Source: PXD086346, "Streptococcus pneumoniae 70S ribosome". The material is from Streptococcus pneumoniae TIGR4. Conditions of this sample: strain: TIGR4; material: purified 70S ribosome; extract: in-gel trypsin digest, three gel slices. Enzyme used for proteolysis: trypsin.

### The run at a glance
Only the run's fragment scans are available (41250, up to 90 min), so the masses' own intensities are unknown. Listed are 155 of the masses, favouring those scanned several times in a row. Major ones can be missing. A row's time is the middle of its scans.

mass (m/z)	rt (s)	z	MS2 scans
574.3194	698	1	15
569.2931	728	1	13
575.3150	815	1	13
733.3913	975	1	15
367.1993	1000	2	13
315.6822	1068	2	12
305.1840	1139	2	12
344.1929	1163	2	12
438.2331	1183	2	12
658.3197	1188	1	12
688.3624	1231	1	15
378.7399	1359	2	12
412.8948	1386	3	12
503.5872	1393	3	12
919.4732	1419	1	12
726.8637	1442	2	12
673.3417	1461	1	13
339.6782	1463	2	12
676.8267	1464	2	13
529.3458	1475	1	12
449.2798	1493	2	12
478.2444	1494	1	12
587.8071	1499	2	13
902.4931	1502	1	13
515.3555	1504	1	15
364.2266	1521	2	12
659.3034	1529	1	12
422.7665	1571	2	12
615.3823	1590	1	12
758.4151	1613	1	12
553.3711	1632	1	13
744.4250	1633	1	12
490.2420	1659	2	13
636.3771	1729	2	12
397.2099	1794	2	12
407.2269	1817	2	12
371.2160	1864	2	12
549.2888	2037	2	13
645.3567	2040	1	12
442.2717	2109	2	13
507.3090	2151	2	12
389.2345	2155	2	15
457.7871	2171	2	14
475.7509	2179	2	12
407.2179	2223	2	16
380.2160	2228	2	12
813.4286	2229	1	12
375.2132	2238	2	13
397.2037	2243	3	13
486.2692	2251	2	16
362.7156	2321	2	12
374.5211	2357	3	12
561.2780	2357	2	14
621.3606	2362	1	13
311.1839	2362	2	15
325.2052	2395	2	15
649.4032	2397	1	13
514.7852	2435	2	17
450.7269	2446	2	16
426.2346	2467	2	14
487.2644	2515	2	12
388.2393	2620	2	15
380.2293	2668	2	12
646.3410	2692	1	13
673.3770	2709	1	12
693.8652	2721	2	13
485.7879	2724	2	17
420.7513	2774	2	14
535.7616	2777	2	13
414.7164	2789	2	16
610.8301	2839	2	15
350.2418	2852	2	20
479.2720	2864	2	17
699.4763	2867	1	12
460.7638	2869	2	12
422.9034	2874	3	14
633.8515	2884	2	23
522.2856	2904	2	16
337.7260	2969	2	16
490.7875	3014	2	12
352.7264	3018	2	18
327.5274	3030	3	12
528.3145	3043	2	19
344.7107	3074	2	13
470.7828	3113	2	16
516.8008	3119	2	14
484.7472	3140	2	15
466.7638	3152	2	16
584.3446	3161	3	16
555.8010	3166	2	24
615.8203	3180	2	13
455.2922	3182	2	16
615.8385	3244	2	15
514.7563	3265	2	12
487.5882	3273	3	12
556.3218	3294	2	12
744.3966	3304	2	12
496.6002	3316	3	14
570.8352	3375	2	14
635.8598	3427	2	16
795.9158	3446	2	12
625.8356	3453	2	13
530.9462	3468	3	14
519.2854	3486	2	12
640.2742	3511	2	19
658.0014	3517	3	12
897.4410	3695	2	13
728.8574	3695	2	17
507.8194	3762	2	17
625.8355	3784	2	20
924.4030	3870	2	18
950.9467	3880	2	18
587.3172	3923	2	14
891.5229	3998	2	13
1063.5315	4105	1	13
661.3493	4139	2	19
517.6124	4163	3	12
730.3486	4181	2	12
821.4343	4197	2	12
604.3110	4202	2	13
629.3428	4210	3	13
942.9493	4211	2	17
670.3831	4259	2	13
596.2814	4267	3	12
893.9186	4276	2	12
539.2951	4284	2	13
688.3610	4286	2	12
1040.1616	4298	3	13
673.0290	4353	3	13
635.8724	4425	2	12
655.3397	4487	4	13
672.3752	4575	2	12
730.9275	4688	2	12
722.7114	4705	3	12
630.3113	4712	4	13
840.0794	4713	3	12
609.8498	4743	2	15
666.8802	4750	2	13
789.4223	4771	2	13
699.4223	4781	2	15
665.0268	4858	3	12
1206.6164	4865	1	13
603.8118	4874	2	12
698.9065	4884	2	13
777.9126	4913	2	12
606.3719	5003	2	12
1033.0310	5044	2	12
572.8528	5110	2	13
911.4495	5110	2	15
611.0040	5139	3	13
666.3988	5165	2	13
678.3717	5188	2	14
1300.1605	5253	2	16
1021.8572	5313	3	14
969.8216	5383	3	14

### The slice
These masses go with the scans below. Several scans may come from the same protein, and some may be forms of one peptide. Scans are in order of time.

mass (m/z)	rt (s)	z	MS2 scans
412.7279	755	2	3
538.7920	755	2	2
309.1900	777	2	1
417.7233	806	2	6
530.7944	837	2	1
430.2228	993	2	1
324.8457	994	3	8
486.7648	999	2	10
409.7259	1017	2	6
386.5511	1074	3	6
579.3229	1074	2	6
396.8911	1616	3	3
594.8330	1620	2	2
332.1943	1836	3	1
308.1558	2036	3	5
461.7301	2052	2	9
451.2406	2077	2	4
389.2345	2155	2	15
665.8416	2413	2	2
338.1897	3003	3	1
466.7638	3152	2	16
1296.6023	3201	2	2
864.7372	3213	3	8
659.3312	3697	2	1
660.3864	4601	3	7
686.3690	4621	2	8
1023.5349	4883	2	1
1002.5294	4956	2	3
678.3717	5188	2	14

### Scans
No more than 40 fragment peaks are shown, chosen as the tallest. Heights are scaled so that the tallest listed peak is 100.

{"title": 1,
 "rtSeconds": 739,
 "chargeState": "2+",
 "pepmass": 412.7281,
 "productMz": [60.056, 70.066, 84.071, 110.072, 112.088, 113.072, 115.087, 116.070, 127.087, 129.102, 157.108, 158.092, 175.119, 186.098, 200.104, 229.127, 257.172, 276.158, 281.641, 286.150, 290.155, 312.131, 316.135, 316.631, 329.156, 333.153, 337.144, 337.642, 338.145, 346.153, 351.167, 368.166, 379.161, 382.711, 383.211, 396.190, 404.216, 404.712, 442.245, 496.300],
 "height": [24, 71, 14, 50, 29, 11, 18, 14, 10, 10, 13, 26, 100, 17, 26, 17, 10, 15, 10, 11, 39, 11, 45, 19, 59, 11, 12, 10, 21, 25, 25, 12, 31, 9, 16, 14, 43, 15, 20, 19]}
Peptide matches:
* RGDLHAR: very likely, 95%
From: Large ribosomal subunit protein bL17 (rplQ, Q97ST6)
Peak annotations:
imm(H) 110.072
imm(R-17) 112.088
y1-18 157.108
y1-17 158.092
y1 175.119
y2-17 229.127
b5-17^2 281.641
b5^2 290.155
b3-17 312.131
b3 329.156
y3 383.211
parent-17^2 404.216
b4 442.245
y4 496.300

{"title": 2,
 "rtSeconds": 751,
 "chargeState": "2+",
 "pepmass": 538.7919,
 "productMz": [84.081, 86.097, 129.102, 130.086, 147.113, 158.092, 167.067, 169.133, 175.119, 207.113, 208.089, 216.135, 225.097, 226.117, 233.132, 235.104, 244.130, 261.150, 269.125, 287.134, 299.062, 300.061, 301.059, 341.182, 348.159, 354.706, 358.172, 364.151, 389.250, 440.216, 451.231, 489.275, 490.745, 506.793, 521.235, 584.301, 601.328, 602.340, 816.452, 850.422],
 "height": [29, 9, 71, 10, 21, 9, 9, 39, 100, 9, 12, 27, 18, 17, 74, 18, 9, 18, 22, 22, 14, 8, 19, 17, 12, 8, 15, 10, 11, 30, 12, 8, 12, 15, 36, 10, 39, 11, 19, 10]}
Peptide matches:
* M[+15.9949]ISKPDKNK: near certain, 99%
From: Large ribosomal subunit protein uL18 (rplR, Q97SU6)
Peak annotations:
imm(K-17) 84.081
imm(L/I) 86.097
y1-18 129.102
y1-17 130.086
y1 147.113
a2 233.132
y2-17 244.130
internal KPD 341.182
b3 348.159
internal DKN 358.172
y3 389.250
parent-64^2 506.793
y5-17 584.301
y5 601.328
y7 816.452

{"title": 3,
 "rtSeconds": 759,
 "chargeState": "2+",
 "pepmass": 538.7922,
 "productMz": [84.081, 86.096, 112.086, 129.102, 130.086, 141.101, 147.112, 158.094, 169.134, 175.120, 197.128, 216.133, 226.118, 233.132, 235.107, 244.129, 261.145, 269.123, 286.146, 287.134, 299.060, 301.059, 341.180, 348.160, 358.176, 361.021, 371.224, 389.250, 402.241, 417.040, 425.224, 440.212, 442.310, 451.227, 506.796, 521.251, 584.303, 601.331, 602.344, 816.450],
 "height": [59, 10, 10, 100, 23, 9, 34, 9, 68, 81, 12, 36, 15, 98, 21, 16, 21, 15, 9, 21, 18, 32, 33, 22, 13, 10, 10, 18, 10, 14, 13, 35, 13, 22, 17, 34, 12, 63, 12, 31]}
The same precursor as scan 2 and at about the same time. Shared peaks include that scan's b3, y1, y3, y5 and y7.
Peptide matches:
* M[+15.9949]ISKPDKNK: near certain, 99%
From: Large ribosomal subunit protein uL18 (rplR, Q97SU6)
Peak annotations:
imm(K-17) 84.081
imm(L/I) 86.096
y1-18 129.102
y1-17 130.086
y1 147.112
b2-64 197.128
a2 233.132
y2-17 244.129
internal KPD 341.180
b3 348.160
y3 389.250
parent-64^2 506.796
y5-17 584.303
y5 601.331
y7 816.450

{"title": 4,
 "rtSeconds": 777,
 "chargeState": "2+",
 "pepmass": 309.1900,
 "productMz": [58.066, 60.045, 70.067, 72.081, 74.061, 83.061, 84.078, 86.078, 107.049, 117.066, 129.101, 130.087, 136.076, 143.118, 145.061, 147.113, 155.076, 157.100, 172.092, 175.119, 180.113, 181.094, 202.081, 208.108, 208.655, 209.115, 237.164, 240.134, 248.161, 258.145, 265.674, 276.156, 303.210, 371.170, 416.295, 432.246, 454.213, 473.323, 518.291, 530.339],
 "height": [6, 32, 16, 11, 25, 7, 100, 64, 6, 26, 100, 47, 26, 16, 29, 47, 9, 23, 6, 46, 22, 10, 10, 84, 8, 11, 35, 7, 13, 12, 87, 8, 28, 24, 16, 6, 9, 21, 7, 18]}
Peptide matches: not identified

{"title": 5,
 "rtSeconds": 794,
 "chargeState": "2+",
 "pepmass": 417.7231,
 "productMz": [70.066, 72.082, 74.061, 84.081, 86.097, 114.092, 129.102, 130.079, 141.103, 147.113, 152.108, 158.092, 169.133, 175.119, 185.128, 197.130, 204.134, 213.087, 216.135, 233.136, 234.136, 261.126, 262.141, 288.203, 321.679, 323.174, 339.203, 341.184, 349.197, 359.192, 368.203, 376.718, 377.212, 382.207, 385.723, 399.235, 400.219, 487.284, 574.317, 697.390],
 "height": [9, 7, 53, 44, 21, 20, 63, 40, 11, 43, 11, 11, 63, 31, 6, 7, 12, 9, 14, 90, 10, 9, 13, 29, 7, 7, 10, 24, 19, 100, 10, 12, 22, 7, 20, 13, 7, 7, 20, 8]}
Against scan 2, this peptide measures about 242.14 Da lighter. Recurring here: scan 2's y1. Moved by the same mass: that scan's y5 to 359.192 (y3 here), y7 to 574.317 (y5 here).
Peptide matches:
* M[+15.9949]ISKPDK: near certain, 99%
From: Large ribosomal subunit protein uL18 (rplR, Q97SU6)
Peak annotations:
imm(P) 70.066
imm(K-17) 84.081
imm(L/I) 86.097
y1-18 129.102
y1 147.113
b2-64 197.130
a2 233.136
b2 261.126
y2 262.141
y3-18 341.184
y3 359.192
parent-64^2 385.723
y4 487.284
y5 574.317

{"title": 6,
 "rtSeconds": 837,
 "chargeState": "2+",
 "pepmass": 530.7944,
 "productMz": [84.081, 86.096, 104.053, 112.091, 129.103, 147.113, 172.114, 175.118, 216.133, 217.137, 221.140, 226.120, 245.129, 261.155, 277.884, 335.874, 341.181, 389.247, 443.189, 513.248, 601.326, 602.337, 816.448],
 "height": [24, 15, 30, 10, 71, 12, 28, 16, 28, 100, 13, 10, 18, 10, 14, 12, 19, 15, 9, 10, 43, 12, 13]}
Compared with scan 2, this peptide measures about 16.00 Da lighter. The peaks in common include scan 2's y1, y3, y5 and y7.
Peptide matches:
* MISKPDKNK: near certain, 99%
From: Large ribosomal subunit protein uL18 (rplR, Q97SU6)
Peak annotations:
imm(K-17) 84.081
imm(L/I) 86.096
imm(M) 104.053
y1-18 129.103
y1 147.113
internal SK 216.133
a2 217.137
b2 245.129
y2 261.155
internal KPD 341.181
y3 389.247
y5 601.326
y7 816.448

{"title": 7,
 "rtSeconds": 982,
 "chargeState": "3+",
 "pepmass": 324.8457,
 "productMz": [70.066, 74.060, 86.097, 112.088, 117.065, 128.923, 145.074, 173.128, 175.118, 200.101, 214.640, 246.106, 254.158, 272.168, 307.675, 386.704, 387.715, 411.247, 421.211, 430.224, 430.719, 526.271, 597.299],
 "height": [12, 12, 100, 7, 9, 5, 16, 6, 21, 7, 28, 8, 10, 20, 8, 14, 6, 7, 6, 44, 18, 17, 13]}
Peptide matches:
* LSGTADRPR: near certain, 99%
From: Large ribosomal subunit protein uL18 (rplR, Q97SU6)
Peak annotations:
imm(P) 70.066
imm(T) 74.060
imm(L/I) 86.097
imm(R-17) 112.088
a2 173.128
y1 175.118
y3^2 214.640
internal SGT 246.106
y2-18 254.158
y2 272.168
y5^2 307.675
y7^2 386.704
y3-17 411.247
y8-18^2 421.211
b5 430.224
y4-17 526.271
y5-17 597.299

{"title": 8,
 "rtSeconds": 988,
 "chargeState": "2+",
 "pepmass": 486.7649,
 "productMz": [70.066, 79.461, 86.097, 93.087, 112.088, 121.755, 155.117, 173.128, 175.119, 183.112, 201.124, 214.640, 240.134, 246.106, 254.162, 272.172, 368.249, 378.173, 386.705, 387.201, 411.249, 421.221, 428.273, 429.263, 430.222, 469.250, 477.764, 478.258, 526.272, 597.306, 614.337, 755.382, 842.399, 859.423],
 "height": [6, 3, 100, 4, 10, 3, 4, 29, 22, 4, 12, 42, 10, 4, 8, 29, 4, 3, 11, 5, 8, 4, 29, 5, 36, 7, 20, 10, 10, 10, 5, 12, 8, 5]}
The same neutral mass as scan 7, at another charge and at about the same time. Shared peaks include that scan's b5, y1, y2 and y7^2.
Peptide matches:
* LSGTADRPR: near certain, 99%
From: Large ribosomal subunit protein uL18 (rplR, Q97SU6)
Peak annotations:
imm(P) 70.066
imm(L/I) 86.097
imm(R-17) 112.088
a2 173.128
y1 175.119
b2-18 183.112
b2 201.124
b3-18 240.134
y2-18 254.162
y2 272.172
y7^2 386.705
y3-17 411.249
y8-18^2 421.221
y3 428.273
b5 430.222
parent-18^2 477.764
parent-17^2 478.258
y4-17 526.272
y5-17 597.306
y5 614.337
y7-17 755.382
y8-17 842.399
y8 859.423

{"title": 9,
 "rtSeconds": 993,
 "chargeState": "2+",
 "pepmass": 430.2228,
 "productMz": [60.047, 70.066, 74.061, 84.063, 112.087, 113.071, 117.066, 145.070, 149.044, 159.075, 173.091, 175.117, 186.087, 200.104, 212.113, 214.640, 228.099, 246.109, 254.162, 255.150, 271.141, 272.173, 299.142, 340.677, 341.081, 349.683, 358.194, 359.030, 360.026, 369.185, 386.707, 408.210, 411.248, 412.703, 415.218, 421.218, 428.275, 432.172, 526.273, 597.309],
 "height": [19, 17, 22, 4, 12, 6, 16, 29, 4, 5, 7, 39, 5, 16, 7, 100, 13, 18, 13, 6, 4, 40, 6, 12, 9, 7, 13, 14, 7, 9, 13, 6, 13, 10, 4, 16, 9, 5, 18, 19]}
Compared with scan 8, the neutral mass is about 113.08 Da lighter. The peaks in common include that scan's y1, y2, y3 and y7^2.
Peptide matches:
* SGTADRPR: near certain, 99%
From: Large ribosomal subunit protein uL18 (rplR, Q97SU6)
Peak annotations:
imm(P) 70.066
imm(T) 74.061
imm(R-17) 112.087
a2 117.066
internal GT 159.075
internal TA 173.091
y1 175.117
b3-18 228.099
b3 246.109
y2-18 254.162
y2-17 255.150
y2 272.173
y6-17^2 349.683
y6^2 358.194
internal DRP 369.185
y7^2 386.707
y3-17 411.248
parent-18^2 421.218
y3 428.275
b5 432.172
y4-17 526.273
y5-17 597.309

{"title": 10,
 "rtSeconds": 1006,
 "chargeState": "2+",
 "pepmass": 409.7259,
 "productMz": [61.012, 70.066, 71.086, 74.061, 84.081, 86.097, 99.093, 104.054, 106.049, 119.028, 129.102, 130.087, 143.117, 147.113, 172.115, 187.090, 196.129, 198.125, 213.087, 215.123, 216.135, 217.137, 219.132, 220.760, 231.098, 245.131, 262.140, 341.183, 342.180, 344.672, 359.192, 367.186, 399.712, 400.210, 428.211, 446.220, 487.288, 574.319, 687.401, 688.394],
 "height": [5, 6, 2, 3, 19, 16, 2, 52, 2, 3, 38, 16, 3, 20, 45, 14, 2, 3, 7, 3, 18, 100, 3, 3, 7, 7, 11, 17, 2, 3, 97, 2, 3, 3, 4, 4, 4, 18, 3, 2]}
Relative to scan 5, this peptide measures about 15.99 Da lighter. Recurring here: that scan's y1, y2, y3, y4 and y5. Moved by the same mass: scan 5's b2 to 245.131.
Peptide matches:
* MISKPDK: near certain, 99%
From: Large ribosomal subunit protein uL18 (rplR, Q97SU6)
Peak annotations:
imm(P) 70.066
imm(K-17) 84.081
imm(L/I) 86.097
imm(M) 104.054
y1-18 129.102
y1-17 130.087
y1 147.113
internal SK-18 198.125
internal PD 213.087
internal SK 216.135
a2 217.137
b2 245.131
y2 262.140
y3-18 341.183
y3 359.192
internal SKPD 428.211
y4 487.288
y5 574.319
y6 687.401

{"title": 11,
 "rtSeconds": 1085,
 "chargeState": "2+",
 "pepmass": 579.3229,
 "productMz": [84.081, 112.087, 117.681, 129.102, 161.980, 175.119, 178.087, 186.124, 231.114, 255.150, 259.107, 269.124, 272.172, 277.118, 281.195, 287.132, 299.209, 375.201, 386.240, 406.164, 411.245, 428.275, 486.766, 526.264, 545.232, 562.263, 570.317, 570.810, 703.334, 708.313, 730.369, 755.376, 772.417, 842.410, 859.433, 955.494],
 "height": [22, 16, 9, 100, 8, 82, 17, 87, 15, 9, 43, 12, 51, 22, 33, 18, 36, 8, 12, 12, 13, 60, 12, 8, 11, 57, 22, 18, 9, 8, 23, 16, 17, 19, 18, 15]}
Relative to scan 8, this peptide measures about 185.12 Da heavier. Recurring here: that scan's y1, y2, y3 and y8. Shifted by that mass: scan 8's b2 to 386.240 (b4 here).
Peptide matches:
* GKLSGTADRPR: near certain, 99%
From: Large ribosomal subunit protein uL18 (rplR, Q97SU6)
Peak annotations:
imm(K-17) 84.081
imm(R-17) 112.087
y1 175.119
b2 186.124
y2-17 255.150
y2 272.172
b3-18 281.195
b3 299.209
b4 386.240
y3-17 411.245
y3 428.275
y9^2 486.766
parent-18^2 570.317
parent-17^2 570.810
b8 730.369
y7-17 755.376
y7 772.417
y8-17 842.410
y8 859.433
y9-17 955.494

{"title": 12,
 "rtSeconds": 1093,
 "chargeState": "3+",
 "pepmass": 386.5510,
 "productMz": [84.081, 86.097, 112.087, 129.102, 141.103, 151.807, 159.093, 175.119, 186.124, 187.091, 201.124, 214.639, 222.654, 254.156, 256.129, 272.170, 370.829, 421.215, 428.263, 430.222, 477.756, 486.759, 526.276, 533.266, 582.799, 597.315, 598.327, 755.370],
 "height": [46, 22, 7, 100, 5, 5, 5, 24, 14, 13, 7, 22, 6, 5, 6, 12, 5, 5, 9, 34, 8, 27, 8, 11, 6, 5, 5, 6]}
Same neutral mass as scan 11, at another charge and at about the same time. Shared peaks include scan 11's b2, y1, y2 and y9^2.
Peptide matches:
* GKLSGTADRPR: near certain, 99%
From: Large ribosomal subunit protein uL18 (rplR, Q97SU6)
Peak annotations:
imm(K-17) 84.081
imm(L/I) 86.097
imm(R-17) 112.087
b3-18^2 141.103
y1 175.119
b2 186.124
internal LS 201.124
y3^2 214.639
y2 272.170
y8-18^2 421.215
y8^2 430.222
y9-18^2 477.756
y9^2 486.759
y4-17 526.276
y5-17 597.315
b7-17 598.327
y7-17 755.370

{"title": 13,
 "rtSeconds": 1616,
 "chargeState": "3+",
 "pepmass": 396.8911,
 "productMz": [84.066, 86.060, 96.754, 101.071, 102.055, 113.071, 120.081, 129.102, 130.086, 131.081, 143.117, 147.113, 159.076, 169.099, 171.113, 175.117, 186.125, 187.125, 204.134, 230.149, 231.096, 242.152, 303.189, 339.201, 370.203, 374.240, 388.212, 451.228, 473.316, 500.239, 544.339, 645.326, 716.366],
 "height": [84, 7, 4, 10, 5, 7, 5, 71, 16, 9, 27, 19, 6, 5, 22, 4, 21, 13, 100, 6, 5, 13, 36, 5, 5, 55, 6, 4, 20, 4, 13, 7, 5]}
Peptide matches:
* GTKTEQAVAVGK: near certain, 99%
From: Large ribosomal subunit protein uL18 (rplR, Q97SU6)
Peak annotations:
imm(Q) 101.071
imm(E) 102.055
y1-18 129.102
y1-17 130.086
a2 131.081
internal AV-28 143.117
y1 147.113
b2 159.076
internal AV 171.113
y2-18 186.125
y2 204.134
internal TK 230.149
internal TE 231.096
internal AVA 242.152
b4-18 370.203
y4 374.240
b4 388.212
y5 473.316
b5-17 500.239
y6 544.339
b6 645.326
b7 716.366

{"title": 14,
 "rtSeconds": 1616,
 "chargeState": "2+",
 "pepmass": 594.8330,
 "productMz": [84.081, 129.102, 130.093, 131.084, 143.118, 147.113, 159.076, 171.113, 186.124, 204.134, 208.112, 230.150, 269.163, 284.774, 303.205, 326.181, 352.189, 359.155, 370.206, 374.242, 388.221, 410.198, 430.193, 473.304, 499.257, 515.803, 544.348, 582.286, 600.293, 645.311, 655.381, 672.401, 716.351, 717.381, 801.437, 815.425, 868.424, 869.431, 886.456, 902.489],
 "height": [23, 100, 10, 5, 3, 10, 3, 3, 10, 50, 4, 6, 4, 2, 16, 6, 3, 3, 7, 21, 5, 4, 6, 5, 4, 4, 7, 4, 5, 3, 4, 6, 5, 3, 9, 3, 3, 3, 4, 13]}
The same neutral mass as scan 13, at another charge and at about the same time. Shared peaks include that scan's b4, b6, b7, y1, y2, y4, y5 and y6.
Peptide matches:
* GTKTEQAVAVGK: near certain, 99%
From: Large ribosomal subunit protein uL18 (rplR, Q97SU6)
Peak annotations:
imm(K-17) 84.081
y1-18 129.102
a2 131.084
internal AV-28 143.118
y1 147.113
b2 159.076
internal AV 171.113
y2-18 186.124
y2 204.134
internal TK 230.150
b3-18 269.163
y3 303.205
internal TEQ 359.155
b4-18 370.206
y4 374.242
b4 388.221
internal TEQA 430.193
y5 473.304
b5-18 499.257
y10^2 515.803
y6 544.348
b6 645.311
y7-17 655.381
y7 672.401
b7 716.351
y8 801.437
b8 815.425
b9-17 869.431
b9 886.456
y9 902.489

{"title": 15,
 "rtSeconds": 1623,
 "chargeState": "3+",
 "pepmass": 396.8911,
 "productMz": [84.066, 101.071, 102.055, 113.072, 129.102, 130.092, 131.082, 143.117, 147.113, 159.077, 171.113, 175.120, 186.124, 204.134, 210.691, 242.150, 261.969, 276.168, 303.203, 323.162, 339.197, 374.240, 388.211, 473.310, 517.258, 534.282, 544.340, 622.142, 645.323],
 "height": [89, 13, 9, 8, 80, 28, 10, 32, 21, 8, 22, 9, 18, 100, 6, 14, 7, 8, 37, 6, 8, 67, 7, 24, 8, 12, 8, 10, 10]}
Same precursor as scan 13 and at about the same time. Recurring here: that scan's b2, b6, y1, y2, y4, y5 and y6.
Peptide matches:
* GTKTEQAVAVGK: near certain, 99%
From: Large ribosomal subunit protein uL18 (rplR, Q97SU6)
Peak annotations:
imm(Q) 101.071
imm(E) 102.055
y1-18 129.102
a2 131.082
internal AV-28 143.117
y1 147.113
b2 159.077
internal AV 171.113
y2-18 186.124
y2 204.134
internal AVA 242.150
y3 303.203
b6^2 323.162
y4 374.240
y5 473.310
b5 517.258
y6 544.340
b6 645.323

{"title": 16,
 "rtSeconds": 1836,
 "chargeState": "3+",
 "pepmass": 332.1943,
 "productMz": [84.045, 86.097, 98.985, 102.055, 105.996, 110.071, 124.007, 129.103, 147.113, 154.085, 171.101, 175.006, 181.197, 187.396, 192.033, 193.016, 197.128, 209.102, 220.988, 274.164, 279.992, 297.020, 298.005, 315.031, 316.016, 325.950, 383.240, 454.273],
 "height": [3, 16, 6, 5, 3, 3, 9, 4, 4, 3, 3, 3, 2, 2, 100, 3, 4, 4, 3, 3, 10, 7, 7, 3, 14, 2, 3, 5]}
Peptide matches:
* LQGEIAHVK: toss-up, 45%
From: Keratin, type II cytoskeletal 2 epidermal (KRT2, P35908, Homo sapiens) (or a close relative), a common contaminant, if the peptide is right
Peak annotations:
imm(E-18) 84.045
imm(L/I) 86.097
imm(E) 102.055
imm(H) 110.071
y1-18 129.103
y1 147.113
y3 383.240
y4 454.273

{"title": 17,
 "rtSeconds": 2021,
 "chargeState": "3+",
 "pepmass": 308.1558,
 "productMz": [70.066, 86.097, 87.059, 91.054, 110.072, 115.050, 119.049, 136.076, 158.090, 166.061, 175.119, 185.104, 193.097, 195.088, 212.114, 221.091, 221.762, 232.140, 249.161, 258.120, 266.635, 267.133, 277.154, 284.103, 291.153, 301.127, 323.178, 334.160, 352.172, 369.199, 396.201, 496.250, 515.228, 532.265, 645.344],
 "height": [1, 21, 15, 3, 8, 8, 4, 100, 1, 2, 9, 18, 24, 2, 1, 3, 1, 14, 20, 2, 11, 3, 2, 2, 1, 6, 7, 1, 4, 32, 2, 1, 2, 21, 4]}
Peptide matches:
* GGYLYHGR: near certain, 99%
From: Large ribosomal subunit protein uL18 (rplR, Q97SU6)
Peak annotations:
imm(L/I) 86.097
imm(H) 110.072
b2 115.050
imm(Y) 136.076
y1-17 158.090
y1 175.119
y3^2 185.104
internal GY-28 193.097
internal HG 195.088
internal GY 221.091
y2 232.140
internal YL-28 249.161
y4-17^2 258.120
y4^2 266.635
internal YL 277.154
internal YH 301.127
y5^2 323.178
y3-17 352.172
y3 369.199
y4 532.265
y5 645.344

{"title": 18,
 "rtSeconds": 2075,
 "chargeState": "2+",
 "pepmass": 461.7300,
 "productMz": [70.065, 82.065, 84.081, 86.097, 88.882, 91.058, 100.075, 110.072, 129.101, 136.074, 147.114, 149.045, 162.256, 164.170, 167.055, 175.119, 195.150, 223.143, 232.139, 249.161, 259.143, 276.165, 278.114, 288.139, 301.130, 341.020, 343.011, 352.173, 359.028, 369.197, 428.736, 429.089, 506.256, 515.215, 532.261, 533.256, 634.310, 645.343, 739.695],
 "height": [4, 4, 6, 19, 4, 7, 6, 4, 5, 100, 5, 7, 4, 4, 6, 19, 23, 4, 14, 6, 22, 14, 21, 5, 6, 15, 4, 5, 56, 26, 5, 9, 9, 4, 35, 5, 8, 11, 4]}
The same neutral mass as scan 17, at another charge. Recurring here: that scan's y1, y2, y3, y4 and y5.
Peptide matches:
* GGYLYHGR: near certain, 99%
From: Large ribosomal subunit protein uL18 (rplR, Q97SU6)
Peak annotations:
imm(L/I) 86.097
imm(H) 110.072
imm(Y) 136.074
y1 175.119
y2 232.139
b3 278.114
internal YH 301.130
y3-17 352.173
y3 369.197
y4 532.261
y5 645.343

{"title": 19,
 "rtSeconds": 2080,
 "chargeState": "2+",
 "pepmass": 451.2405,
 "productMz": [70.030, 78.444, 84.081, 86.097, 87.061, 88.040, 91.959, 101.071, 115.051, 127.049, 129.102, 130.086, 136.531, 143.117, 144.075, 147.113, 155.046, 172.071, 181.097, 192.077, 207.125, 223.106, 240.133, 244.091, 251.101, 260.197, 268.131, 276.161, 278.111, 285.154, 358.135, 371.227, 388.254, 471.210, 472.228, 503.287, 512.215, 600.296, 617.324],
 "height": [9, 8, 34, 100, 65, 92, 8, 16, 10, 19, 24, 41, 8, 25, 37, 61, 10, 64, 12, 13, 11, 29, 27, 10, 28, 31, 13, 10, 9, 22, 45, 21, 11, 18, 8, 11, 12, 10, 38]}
Peptide matches:
* NGLNDQIK: near certain, 99%
From: CRM domain-containing protein (SP_1748, A0A0H2URH9)
Peak annotations:
imm(K-17) 84.081
imm(L/I) 86.097
imm(D) 88.040
imm(Q) 101.071
y1-18 129.102
y1-17 130.086
a2 144.075
y1 147.113
b2-17 155.046
b2 172.071
internal DQ 244.091
y2 260.197
b3-17 268.131
b3 285.154
internal NDQ 358.135
y3-17 371.227
y3 388.254
y4 503.287
y5-17 600.296
y5 617.324

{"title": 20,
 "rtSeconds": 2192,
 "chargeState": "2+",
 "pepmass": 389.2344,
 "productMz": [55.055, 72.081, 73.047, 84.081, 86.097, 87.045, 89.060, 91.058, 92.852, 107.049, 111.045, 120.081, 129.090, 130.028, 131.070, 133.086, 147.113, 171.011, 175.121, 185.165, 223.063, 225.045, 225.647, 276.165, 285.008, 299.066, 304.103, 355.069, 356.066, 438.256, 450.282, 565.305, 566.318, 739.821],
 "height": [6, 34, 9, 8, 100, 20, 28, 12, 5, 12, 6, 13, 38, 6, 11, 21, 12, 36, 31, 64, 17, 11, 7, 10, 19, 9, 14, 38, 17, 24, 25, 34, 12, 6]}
Peptide matches: none found

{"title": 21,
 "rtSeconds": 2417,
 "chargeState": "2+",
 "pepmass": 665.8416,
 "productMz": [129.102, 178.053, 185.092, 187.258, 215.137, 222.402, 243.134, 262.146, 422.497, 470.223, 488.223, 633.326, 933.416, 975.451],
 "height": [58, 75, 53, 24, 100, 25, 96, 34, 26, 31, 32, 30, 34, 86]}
Peptide matches:
* ELLPEETKEDK: toss-up, 60%
From: Spermidine/putrescine ABC transporter, spermidine/putrescine-binding protein (potD, A0A0H2UQH7), if the peptide is right
Peak annotations:
y1-18 129.102
a2 215.137
b2 243.134
y8 975.451

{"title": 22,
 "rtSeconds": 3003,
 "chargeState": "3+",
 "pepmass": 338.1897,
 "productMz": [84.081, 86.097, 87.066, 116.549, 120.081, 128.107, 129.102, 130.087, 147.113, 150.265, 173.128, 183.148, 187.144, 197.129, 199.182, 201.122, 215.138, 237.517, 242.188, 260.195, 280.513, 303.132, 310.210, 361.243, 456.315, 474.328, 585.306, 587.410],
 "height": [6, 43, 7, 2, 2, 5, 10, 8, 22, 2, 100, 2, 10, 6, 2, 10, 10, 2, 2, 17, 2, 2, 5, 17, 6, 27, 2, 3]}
Peptide matches: unidentified

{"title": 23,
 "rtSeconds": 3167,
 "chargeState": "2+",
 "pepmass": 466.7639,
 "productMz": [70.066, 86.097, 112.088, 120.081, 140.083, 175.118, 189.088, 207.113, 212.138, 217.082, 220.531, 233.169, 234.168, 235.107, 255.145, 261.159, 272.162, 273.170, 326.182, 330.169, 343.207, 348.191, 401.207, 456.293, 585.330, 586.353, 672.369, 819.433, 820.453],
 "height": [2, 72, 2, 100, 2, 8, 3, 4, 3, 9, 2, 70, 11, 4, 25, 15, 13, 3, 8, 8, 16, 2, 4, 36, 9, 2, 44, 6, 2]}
Peptide matches:
* LFSEIAPR: near certain, 99%
From: Large ribosomal subunit protein bL17 (rplQ, Q97ST6)
Peak annotations:
imm(P) 70.066
imm(L/I) 86.097
imm(R-17) 112.088
imm(F) 120.081
y1 175.118
internal SE-28 189.088
internal FS-28 207.113
internal SE 217.082
internal FS 235.107
y2-17 255.145
b2 261.159
y3-17 326.182
y3 343.207
b3 348.191
y4 456.293
y5 585.330
y6 672.369
y7 819.433

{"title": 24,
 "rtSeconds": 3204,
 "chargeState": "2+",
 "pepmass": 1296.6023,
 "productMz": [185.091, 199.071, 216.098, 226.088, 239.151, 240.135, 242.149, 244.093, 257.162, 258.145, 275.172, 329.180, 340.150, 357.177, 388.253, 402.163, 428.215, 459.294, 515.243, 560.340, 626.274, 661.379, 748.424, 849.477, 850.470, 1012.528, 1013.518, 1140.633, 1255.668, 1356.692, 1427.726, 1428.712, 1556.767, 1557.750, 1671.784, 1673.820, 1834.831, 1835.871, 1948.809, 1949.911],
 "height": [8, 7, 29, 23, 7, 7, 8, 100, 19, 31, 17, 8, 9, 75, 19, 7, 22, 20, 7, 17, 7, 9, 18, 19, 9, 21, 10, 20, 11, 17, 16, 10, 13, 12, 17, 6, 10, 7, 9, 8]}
Peptide matches:
* NEIASENYDEATDKYTSTTALQK: near certain, 99%
From: Large ribosomal subunit protein bL17 (rplQ, Q97ST6)
Peak annotations:
a2 216.098
internal LQ 242.149
b2 244.093
y2-18 257.162
y2-17 258.145
y2 275.172
a3 329.180
b3-17 340.150
b3 357.177
y3 388.253
internal ASEN 402.163
b4 428.215
y4 459.294
b5 515.243
y5 560.340
b6-18 626.274
y6 661.379
y7 748.424
y8 849.477
y9 1012.528
y10 1140.633
y11 1255.668
y12 1356.692
y13 1427.726
y14 1556.767
y15 1671.784

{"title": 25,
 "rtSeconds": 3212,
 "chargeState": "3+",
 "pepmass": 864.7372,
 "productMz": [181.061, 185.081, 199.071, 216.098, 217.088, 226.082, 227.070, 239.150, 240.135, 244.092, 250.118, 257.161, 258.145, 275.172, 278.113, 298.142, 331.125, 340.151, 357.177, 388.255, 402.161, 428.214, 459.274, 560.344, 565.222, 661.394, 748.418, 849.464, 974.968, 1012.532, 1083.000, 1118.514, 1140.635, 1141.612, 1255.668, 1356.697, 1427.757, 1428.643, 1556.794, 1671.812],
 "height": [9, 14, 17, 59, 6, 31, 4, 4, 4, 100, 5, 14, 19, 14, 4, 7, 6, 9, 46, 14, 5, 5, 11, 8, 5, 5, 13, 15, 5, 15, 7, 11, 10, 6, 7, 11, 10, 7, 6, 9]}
Same neutral mass as scan 24, at another charge and at about the same time. The peaks in common include scan 24's y8, y9, y10, y11, y12, y13, y14 and y15.
Peptide matches:
* NEIASENYDEATDKYTSTTALQK: near certain, 99%
From: Large ribosomal subunit protein bL17 (rplQ, Q97ST6)
Peak annotations:
a2 216.098
b2-18 226.082
b2-17 227.070
b2 244.092
internal NY-28 250.118
y2-18 257.161
y2-17 258.145
y2 275.172
internal NY 278.113
internal SEN 331.125
b3-17 340.151
b3 357.177
y3 388.255
internal ASEN 402.161
b4 428.214
y5 560.344
y6 661.394
y7 748.418
y8 849.464
y17^2 974.968
y9 1012.532
y19^2 1083.000
y20^2 1118.514
y10 1140.635
y11 1255.668
y12 1356.697
y13 1427.757
y14 1556.794
y15 1671.812

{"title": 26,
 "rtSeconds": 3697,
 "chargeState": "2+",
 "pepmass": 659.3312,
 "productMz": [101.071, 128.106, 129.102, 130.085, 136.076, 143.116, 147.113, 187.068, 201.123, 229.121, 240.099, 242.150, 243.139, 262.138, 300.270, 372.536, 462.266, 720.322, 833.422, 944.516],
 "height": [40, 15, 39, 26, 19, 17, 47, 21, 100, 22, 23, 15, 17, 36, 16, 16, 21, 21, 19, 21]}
Peptide matches:
* DLQQLEETVDK: very likely, 90%
From: Spermidine/putrescine ABC transporter, spermidine/putrescine-binding protein (potD, A0A0H2UQH7)
Peak annotations:
imm(Q) 101.071
y1-18 129.102
y1-17 130.085
y1 147.113
a2 201.123
b2 229.121
internal LQ 242.150
y2 262.138
y7 833.422

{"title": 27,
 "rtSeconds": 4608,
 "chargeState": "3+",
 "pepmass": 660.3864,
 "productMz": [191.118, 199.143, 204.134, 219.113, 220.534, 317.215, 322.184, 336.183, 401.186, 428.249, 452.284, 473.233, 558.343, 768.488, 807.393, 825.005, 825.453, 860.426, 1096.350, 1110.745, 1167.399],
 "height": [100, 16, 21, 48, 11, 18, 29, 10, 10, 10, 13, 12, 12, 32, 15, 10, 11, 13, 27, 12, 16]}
Peptide matches:
* AFLNSQAHTLKPIIQIGK: very likely, 90%
From: CRM domain-containing protein (SP_1748, A0A0H2URH9)
Peak annotations:
a2 191.118
y2 204.134
b2 219.113
y3 317.215
y4-17 428.249
internal PIIQ 452.284
y7 768.488
y10 1110.745

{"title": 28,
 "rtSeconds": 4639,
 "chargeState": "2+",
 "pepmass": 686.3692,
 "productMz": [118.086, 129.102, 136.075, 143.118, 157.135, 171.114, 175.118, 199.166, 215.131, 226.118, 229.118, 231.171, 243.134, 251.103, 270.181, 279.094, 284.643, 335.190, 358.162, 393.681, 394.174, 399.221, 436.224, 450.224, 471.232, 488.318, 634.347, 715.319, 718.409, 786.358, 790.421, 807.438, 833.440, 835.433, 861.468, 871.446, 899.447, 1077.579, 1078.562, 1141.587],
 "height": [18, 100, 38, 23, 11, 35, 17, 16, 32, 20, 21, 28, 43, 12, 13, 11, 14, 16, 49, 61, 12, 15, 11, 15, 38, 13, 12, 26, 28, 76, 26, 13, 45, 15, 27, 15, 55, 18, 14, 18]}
Peptide matches:
* RGDAAPM[+15.9949]AIIELV: near certain, 99%
From: Large ribosomal subunit protein bL17 (rplQ, Q97ST6)
Peak annotations:
y1 118.086
y2 231.171
b6^2 284.643
b7^2 358.162
b8^2 393.681
b9^2 450.224
b5 471.232
b7 715.319
b8 786.358
a9 871.446
b9 899.447
b11 1141.587

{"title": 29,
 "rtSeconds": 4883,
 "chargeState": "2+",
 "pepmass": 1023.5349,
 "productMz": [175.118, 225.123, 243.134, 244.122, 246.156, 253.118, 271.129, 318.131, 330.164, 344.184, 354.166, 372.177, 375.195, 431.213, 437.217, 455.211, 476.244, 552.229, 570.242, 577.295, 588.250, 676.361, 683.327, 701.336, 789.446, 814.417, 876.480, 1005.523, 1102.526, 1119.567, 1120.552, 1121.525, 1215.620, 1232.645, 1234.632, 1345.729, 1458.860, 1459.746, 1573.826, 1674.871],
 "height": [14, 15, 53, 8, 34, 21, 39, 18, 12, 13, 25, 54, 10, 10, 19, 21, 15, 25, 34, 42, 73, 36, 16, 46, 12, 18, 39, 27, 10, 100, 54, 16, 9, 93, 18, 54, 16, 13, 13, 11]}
Peptide matches:
* [+42.0106]-DLTTDLLINESIVTTEAR: very likely, 85%
From: Large ribosomal subunit protein bL17 (rplQ, Q97ST6)
Peak annotations:
y1 175.118
a2 243.134
y2 246.156
b2-18 253.118
b2 271.129
internal TTD 318.131
internal TDL 330.164
a3 344.184
b3-18 354.166
b3 372.177
y3 375.195
internal LTTD 431.213
b4-18 455.211
y4 476.244
b5-18 570.242
y5 577.295
b5 588.250
y6 676.361
b6-18 683.327
b6 701.336
y7 789.446
b7 814.417
y8 876.480
y9 1005.523
y10-17 1102.526
y10 1119.567
y11-17 1215.620
y11 1232.645
y12 1345.729
y14 1573.826
y15 1674.871

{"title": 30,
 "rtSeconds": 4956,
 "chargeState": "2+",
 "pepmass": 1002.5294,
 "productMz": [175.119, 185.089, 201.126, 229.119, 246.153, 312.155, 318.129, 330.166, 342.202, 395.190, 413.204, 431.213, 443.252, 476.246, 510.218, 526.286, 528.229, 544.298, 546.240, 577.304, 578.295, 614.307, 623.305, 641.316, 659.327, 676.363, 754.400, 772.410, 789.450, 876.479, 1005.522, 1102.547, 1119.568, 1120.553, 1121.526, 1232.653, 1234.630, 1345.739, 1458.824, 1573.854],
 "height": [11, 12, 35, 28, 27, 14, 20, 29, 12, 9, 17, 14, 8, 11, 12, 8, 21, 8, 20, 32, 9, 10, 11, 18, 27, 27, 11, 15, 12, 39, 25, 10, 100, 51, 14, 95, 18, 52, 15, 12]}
Against scan 29, this peptide measures about 42.01 Da lighter. The peaks in common include that scan's y6, y7, y8, y9, y10, y11, y12 and y14. Shifted by that mass: that scan's b2 to 229.119, b3 to 330.166, b5 to 546.240, b6 to 659.327, b7 to 772.410.
Peptide matches:
* DLTTDLLINESIVTTEAR: near certain, 99%
From: Large ribosomal subunit protein bL17 (rplQ, Q97ST6)
Peak annotations:
y1 175.119
a2 201.126
b2 229.119
y2 246.153
b3-18 312.155
internal TTD 318.129
b3 330.166
internal DLL 342.202
b4-18 413.204
b4 431.213
internal TDLL 443.252
y4 476.246
b5-18 528.229
b5 546.240
b6-18 641.316
b6 659.327
y6 676.363
b7-18 754.400
b7 772.410
y7 789.450
y8 876.479
y9 1005.522
y10-17 1102.547
y10 1119.568
y11 1232.653
y12 1345.739
y13 1458.824
y14 1573.854

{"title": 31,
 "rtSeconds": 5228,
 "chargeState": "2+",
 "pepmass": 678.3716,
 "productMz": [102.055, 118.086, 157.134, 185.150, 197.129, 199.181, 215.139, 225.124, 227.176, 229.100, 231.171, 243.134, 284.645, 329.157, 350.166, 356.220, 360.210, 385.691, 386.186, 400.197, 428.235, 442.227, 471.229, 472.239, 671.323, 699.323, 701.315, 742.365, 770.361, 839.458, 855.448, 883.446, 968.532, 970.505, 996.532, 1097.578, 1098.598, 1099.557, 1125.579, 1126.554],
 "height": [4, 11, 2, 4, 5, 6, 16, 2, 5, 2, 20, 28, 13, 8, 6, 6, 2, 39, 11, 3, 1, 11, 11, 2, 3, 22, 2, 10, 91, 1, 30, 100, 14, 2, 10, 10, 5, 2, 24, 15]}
Compared with scan 28, the neutral mass is about 16.00 Da lighter. The peaks in common include scan 28's b5, b6^2, y1 and y2. Moved by the same mass, divided by the ion's charge: scan 28's b7 to 699.323, b7^2 to 350.166, b8 to 770.361, b8^2 to 385.691, b9 to 883.446.
Peptide matches:
* RGDAAPMAIIELV: near certain, 99%
From: Large ribosomal subunit protein bL17 (rplQ, Q97ST6)
Peak annotations:
imm(E) 102.055
y1 118.086
internal II-28 199.181
internal IE-28 215.139
internal IE-18 225.124
internal II 227.176
internal PM 229.100
y2 231.171
internal IE 243.134
b6^2 284.645
b3 329.157
b7^2 350.166
internal IIE 356.220
y3 360.210
b8^2 385.691
b4 400.197
b9^2 442.227
b5 471.229
b7 699.323
a8 742.365
b8 770.361
a9 855.448
b9 883.446
a10 968.532
b10 996.532
a11 1097.578
b11 1125.579

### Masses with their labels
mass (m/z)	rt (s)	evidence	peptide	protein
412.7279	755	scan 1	RGDLHAR	rplQ
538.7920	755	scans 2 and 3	M[+15.9949]ISKPDKNK	rplR
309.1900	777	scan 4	not assigned	-
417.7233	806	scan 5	M[+15.9949]ISKPDK	rplR
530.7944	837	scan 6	MISKPDKNK	rplR
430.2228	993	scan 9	SGTADRPR	rplR
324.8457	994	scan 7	LSGTADRPR	rplR
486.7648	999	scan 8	LSGTADRPR	rplR
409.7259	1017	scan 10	MISKPDK	rplR
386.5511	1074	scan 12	GKLSGTADRPR	rplR
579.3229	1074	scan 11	GKLSGTADRPR	rplR
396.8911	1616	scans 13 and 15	GTKTEQAVAVGK	rplR
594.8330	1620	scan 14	GTKTEQAVAVGK	rplR
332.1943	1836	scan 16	LQGEIAHVK (only a guess)	KRT2 of Homo sapiens (or a close relative), a contaminant, if the peptide is right
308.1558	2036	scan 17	GGYLYHGR	rplR
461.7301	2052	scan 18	GGYLYHGR	rplR
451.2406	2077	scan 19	NGLNDQIK	CRM domain-containing protein (A0A0H2URH9)
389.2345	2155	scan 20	not assigned	-
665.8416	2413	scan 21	ELLPEETKEDK (uncertain)	potD, if the peptide is right
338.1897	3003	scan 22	not assigned	-
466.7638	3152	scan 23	LFSEIAPR	rplQ
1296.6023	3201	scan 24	NEIASENYDEATDKYTSTTALQK	rplQ
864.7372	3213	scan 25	NEIASENYDEATDKYTSTTALQK	rplQ
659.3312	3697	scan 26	DLQQLEETVDK	potD
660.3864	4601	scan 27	AFLNSQAHTLKPIIQIGK	CRM domain-containing protein (A0A0H2URH9)
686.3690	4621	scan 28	RGDAAPM[+15.9949]AIIELV	rplQ
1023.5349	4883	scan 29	[+42.0106]-DLTTDLLINESIVTTEAR	rplQ
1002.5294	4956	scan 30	DLTTDLLINESIVTTEAR	rplQ
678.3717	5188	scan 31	RGDAAPMAIIELV	rplQ

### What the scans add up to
- Scans 1, 23, 24, 25, 28, 29, 30 and 31: 5 peptides of Large ribosomal subunit protein bL17 (rplQ, Q97ST6). These scans cover residues 19-36, 53-59, 68-98 and 116-128 of its 128 residues.
- Scans 2, 3, 5, 6, 7, 8, 9, 10, 11, 12, 13, 14, 15, 17 and 18: 7 peptides of Large ribosomal subunit protein uL18 (rplR, Q97SU6). These scans cover residues 1-9, 20-30, 66-77 and 96-103 of its 118 residues.
- Scans 19 and 27: 2 peptides of CRM domain-containing protein (SP_1748, A0A0H2URH9). These scans cover residues 9-34 of its 103 residues.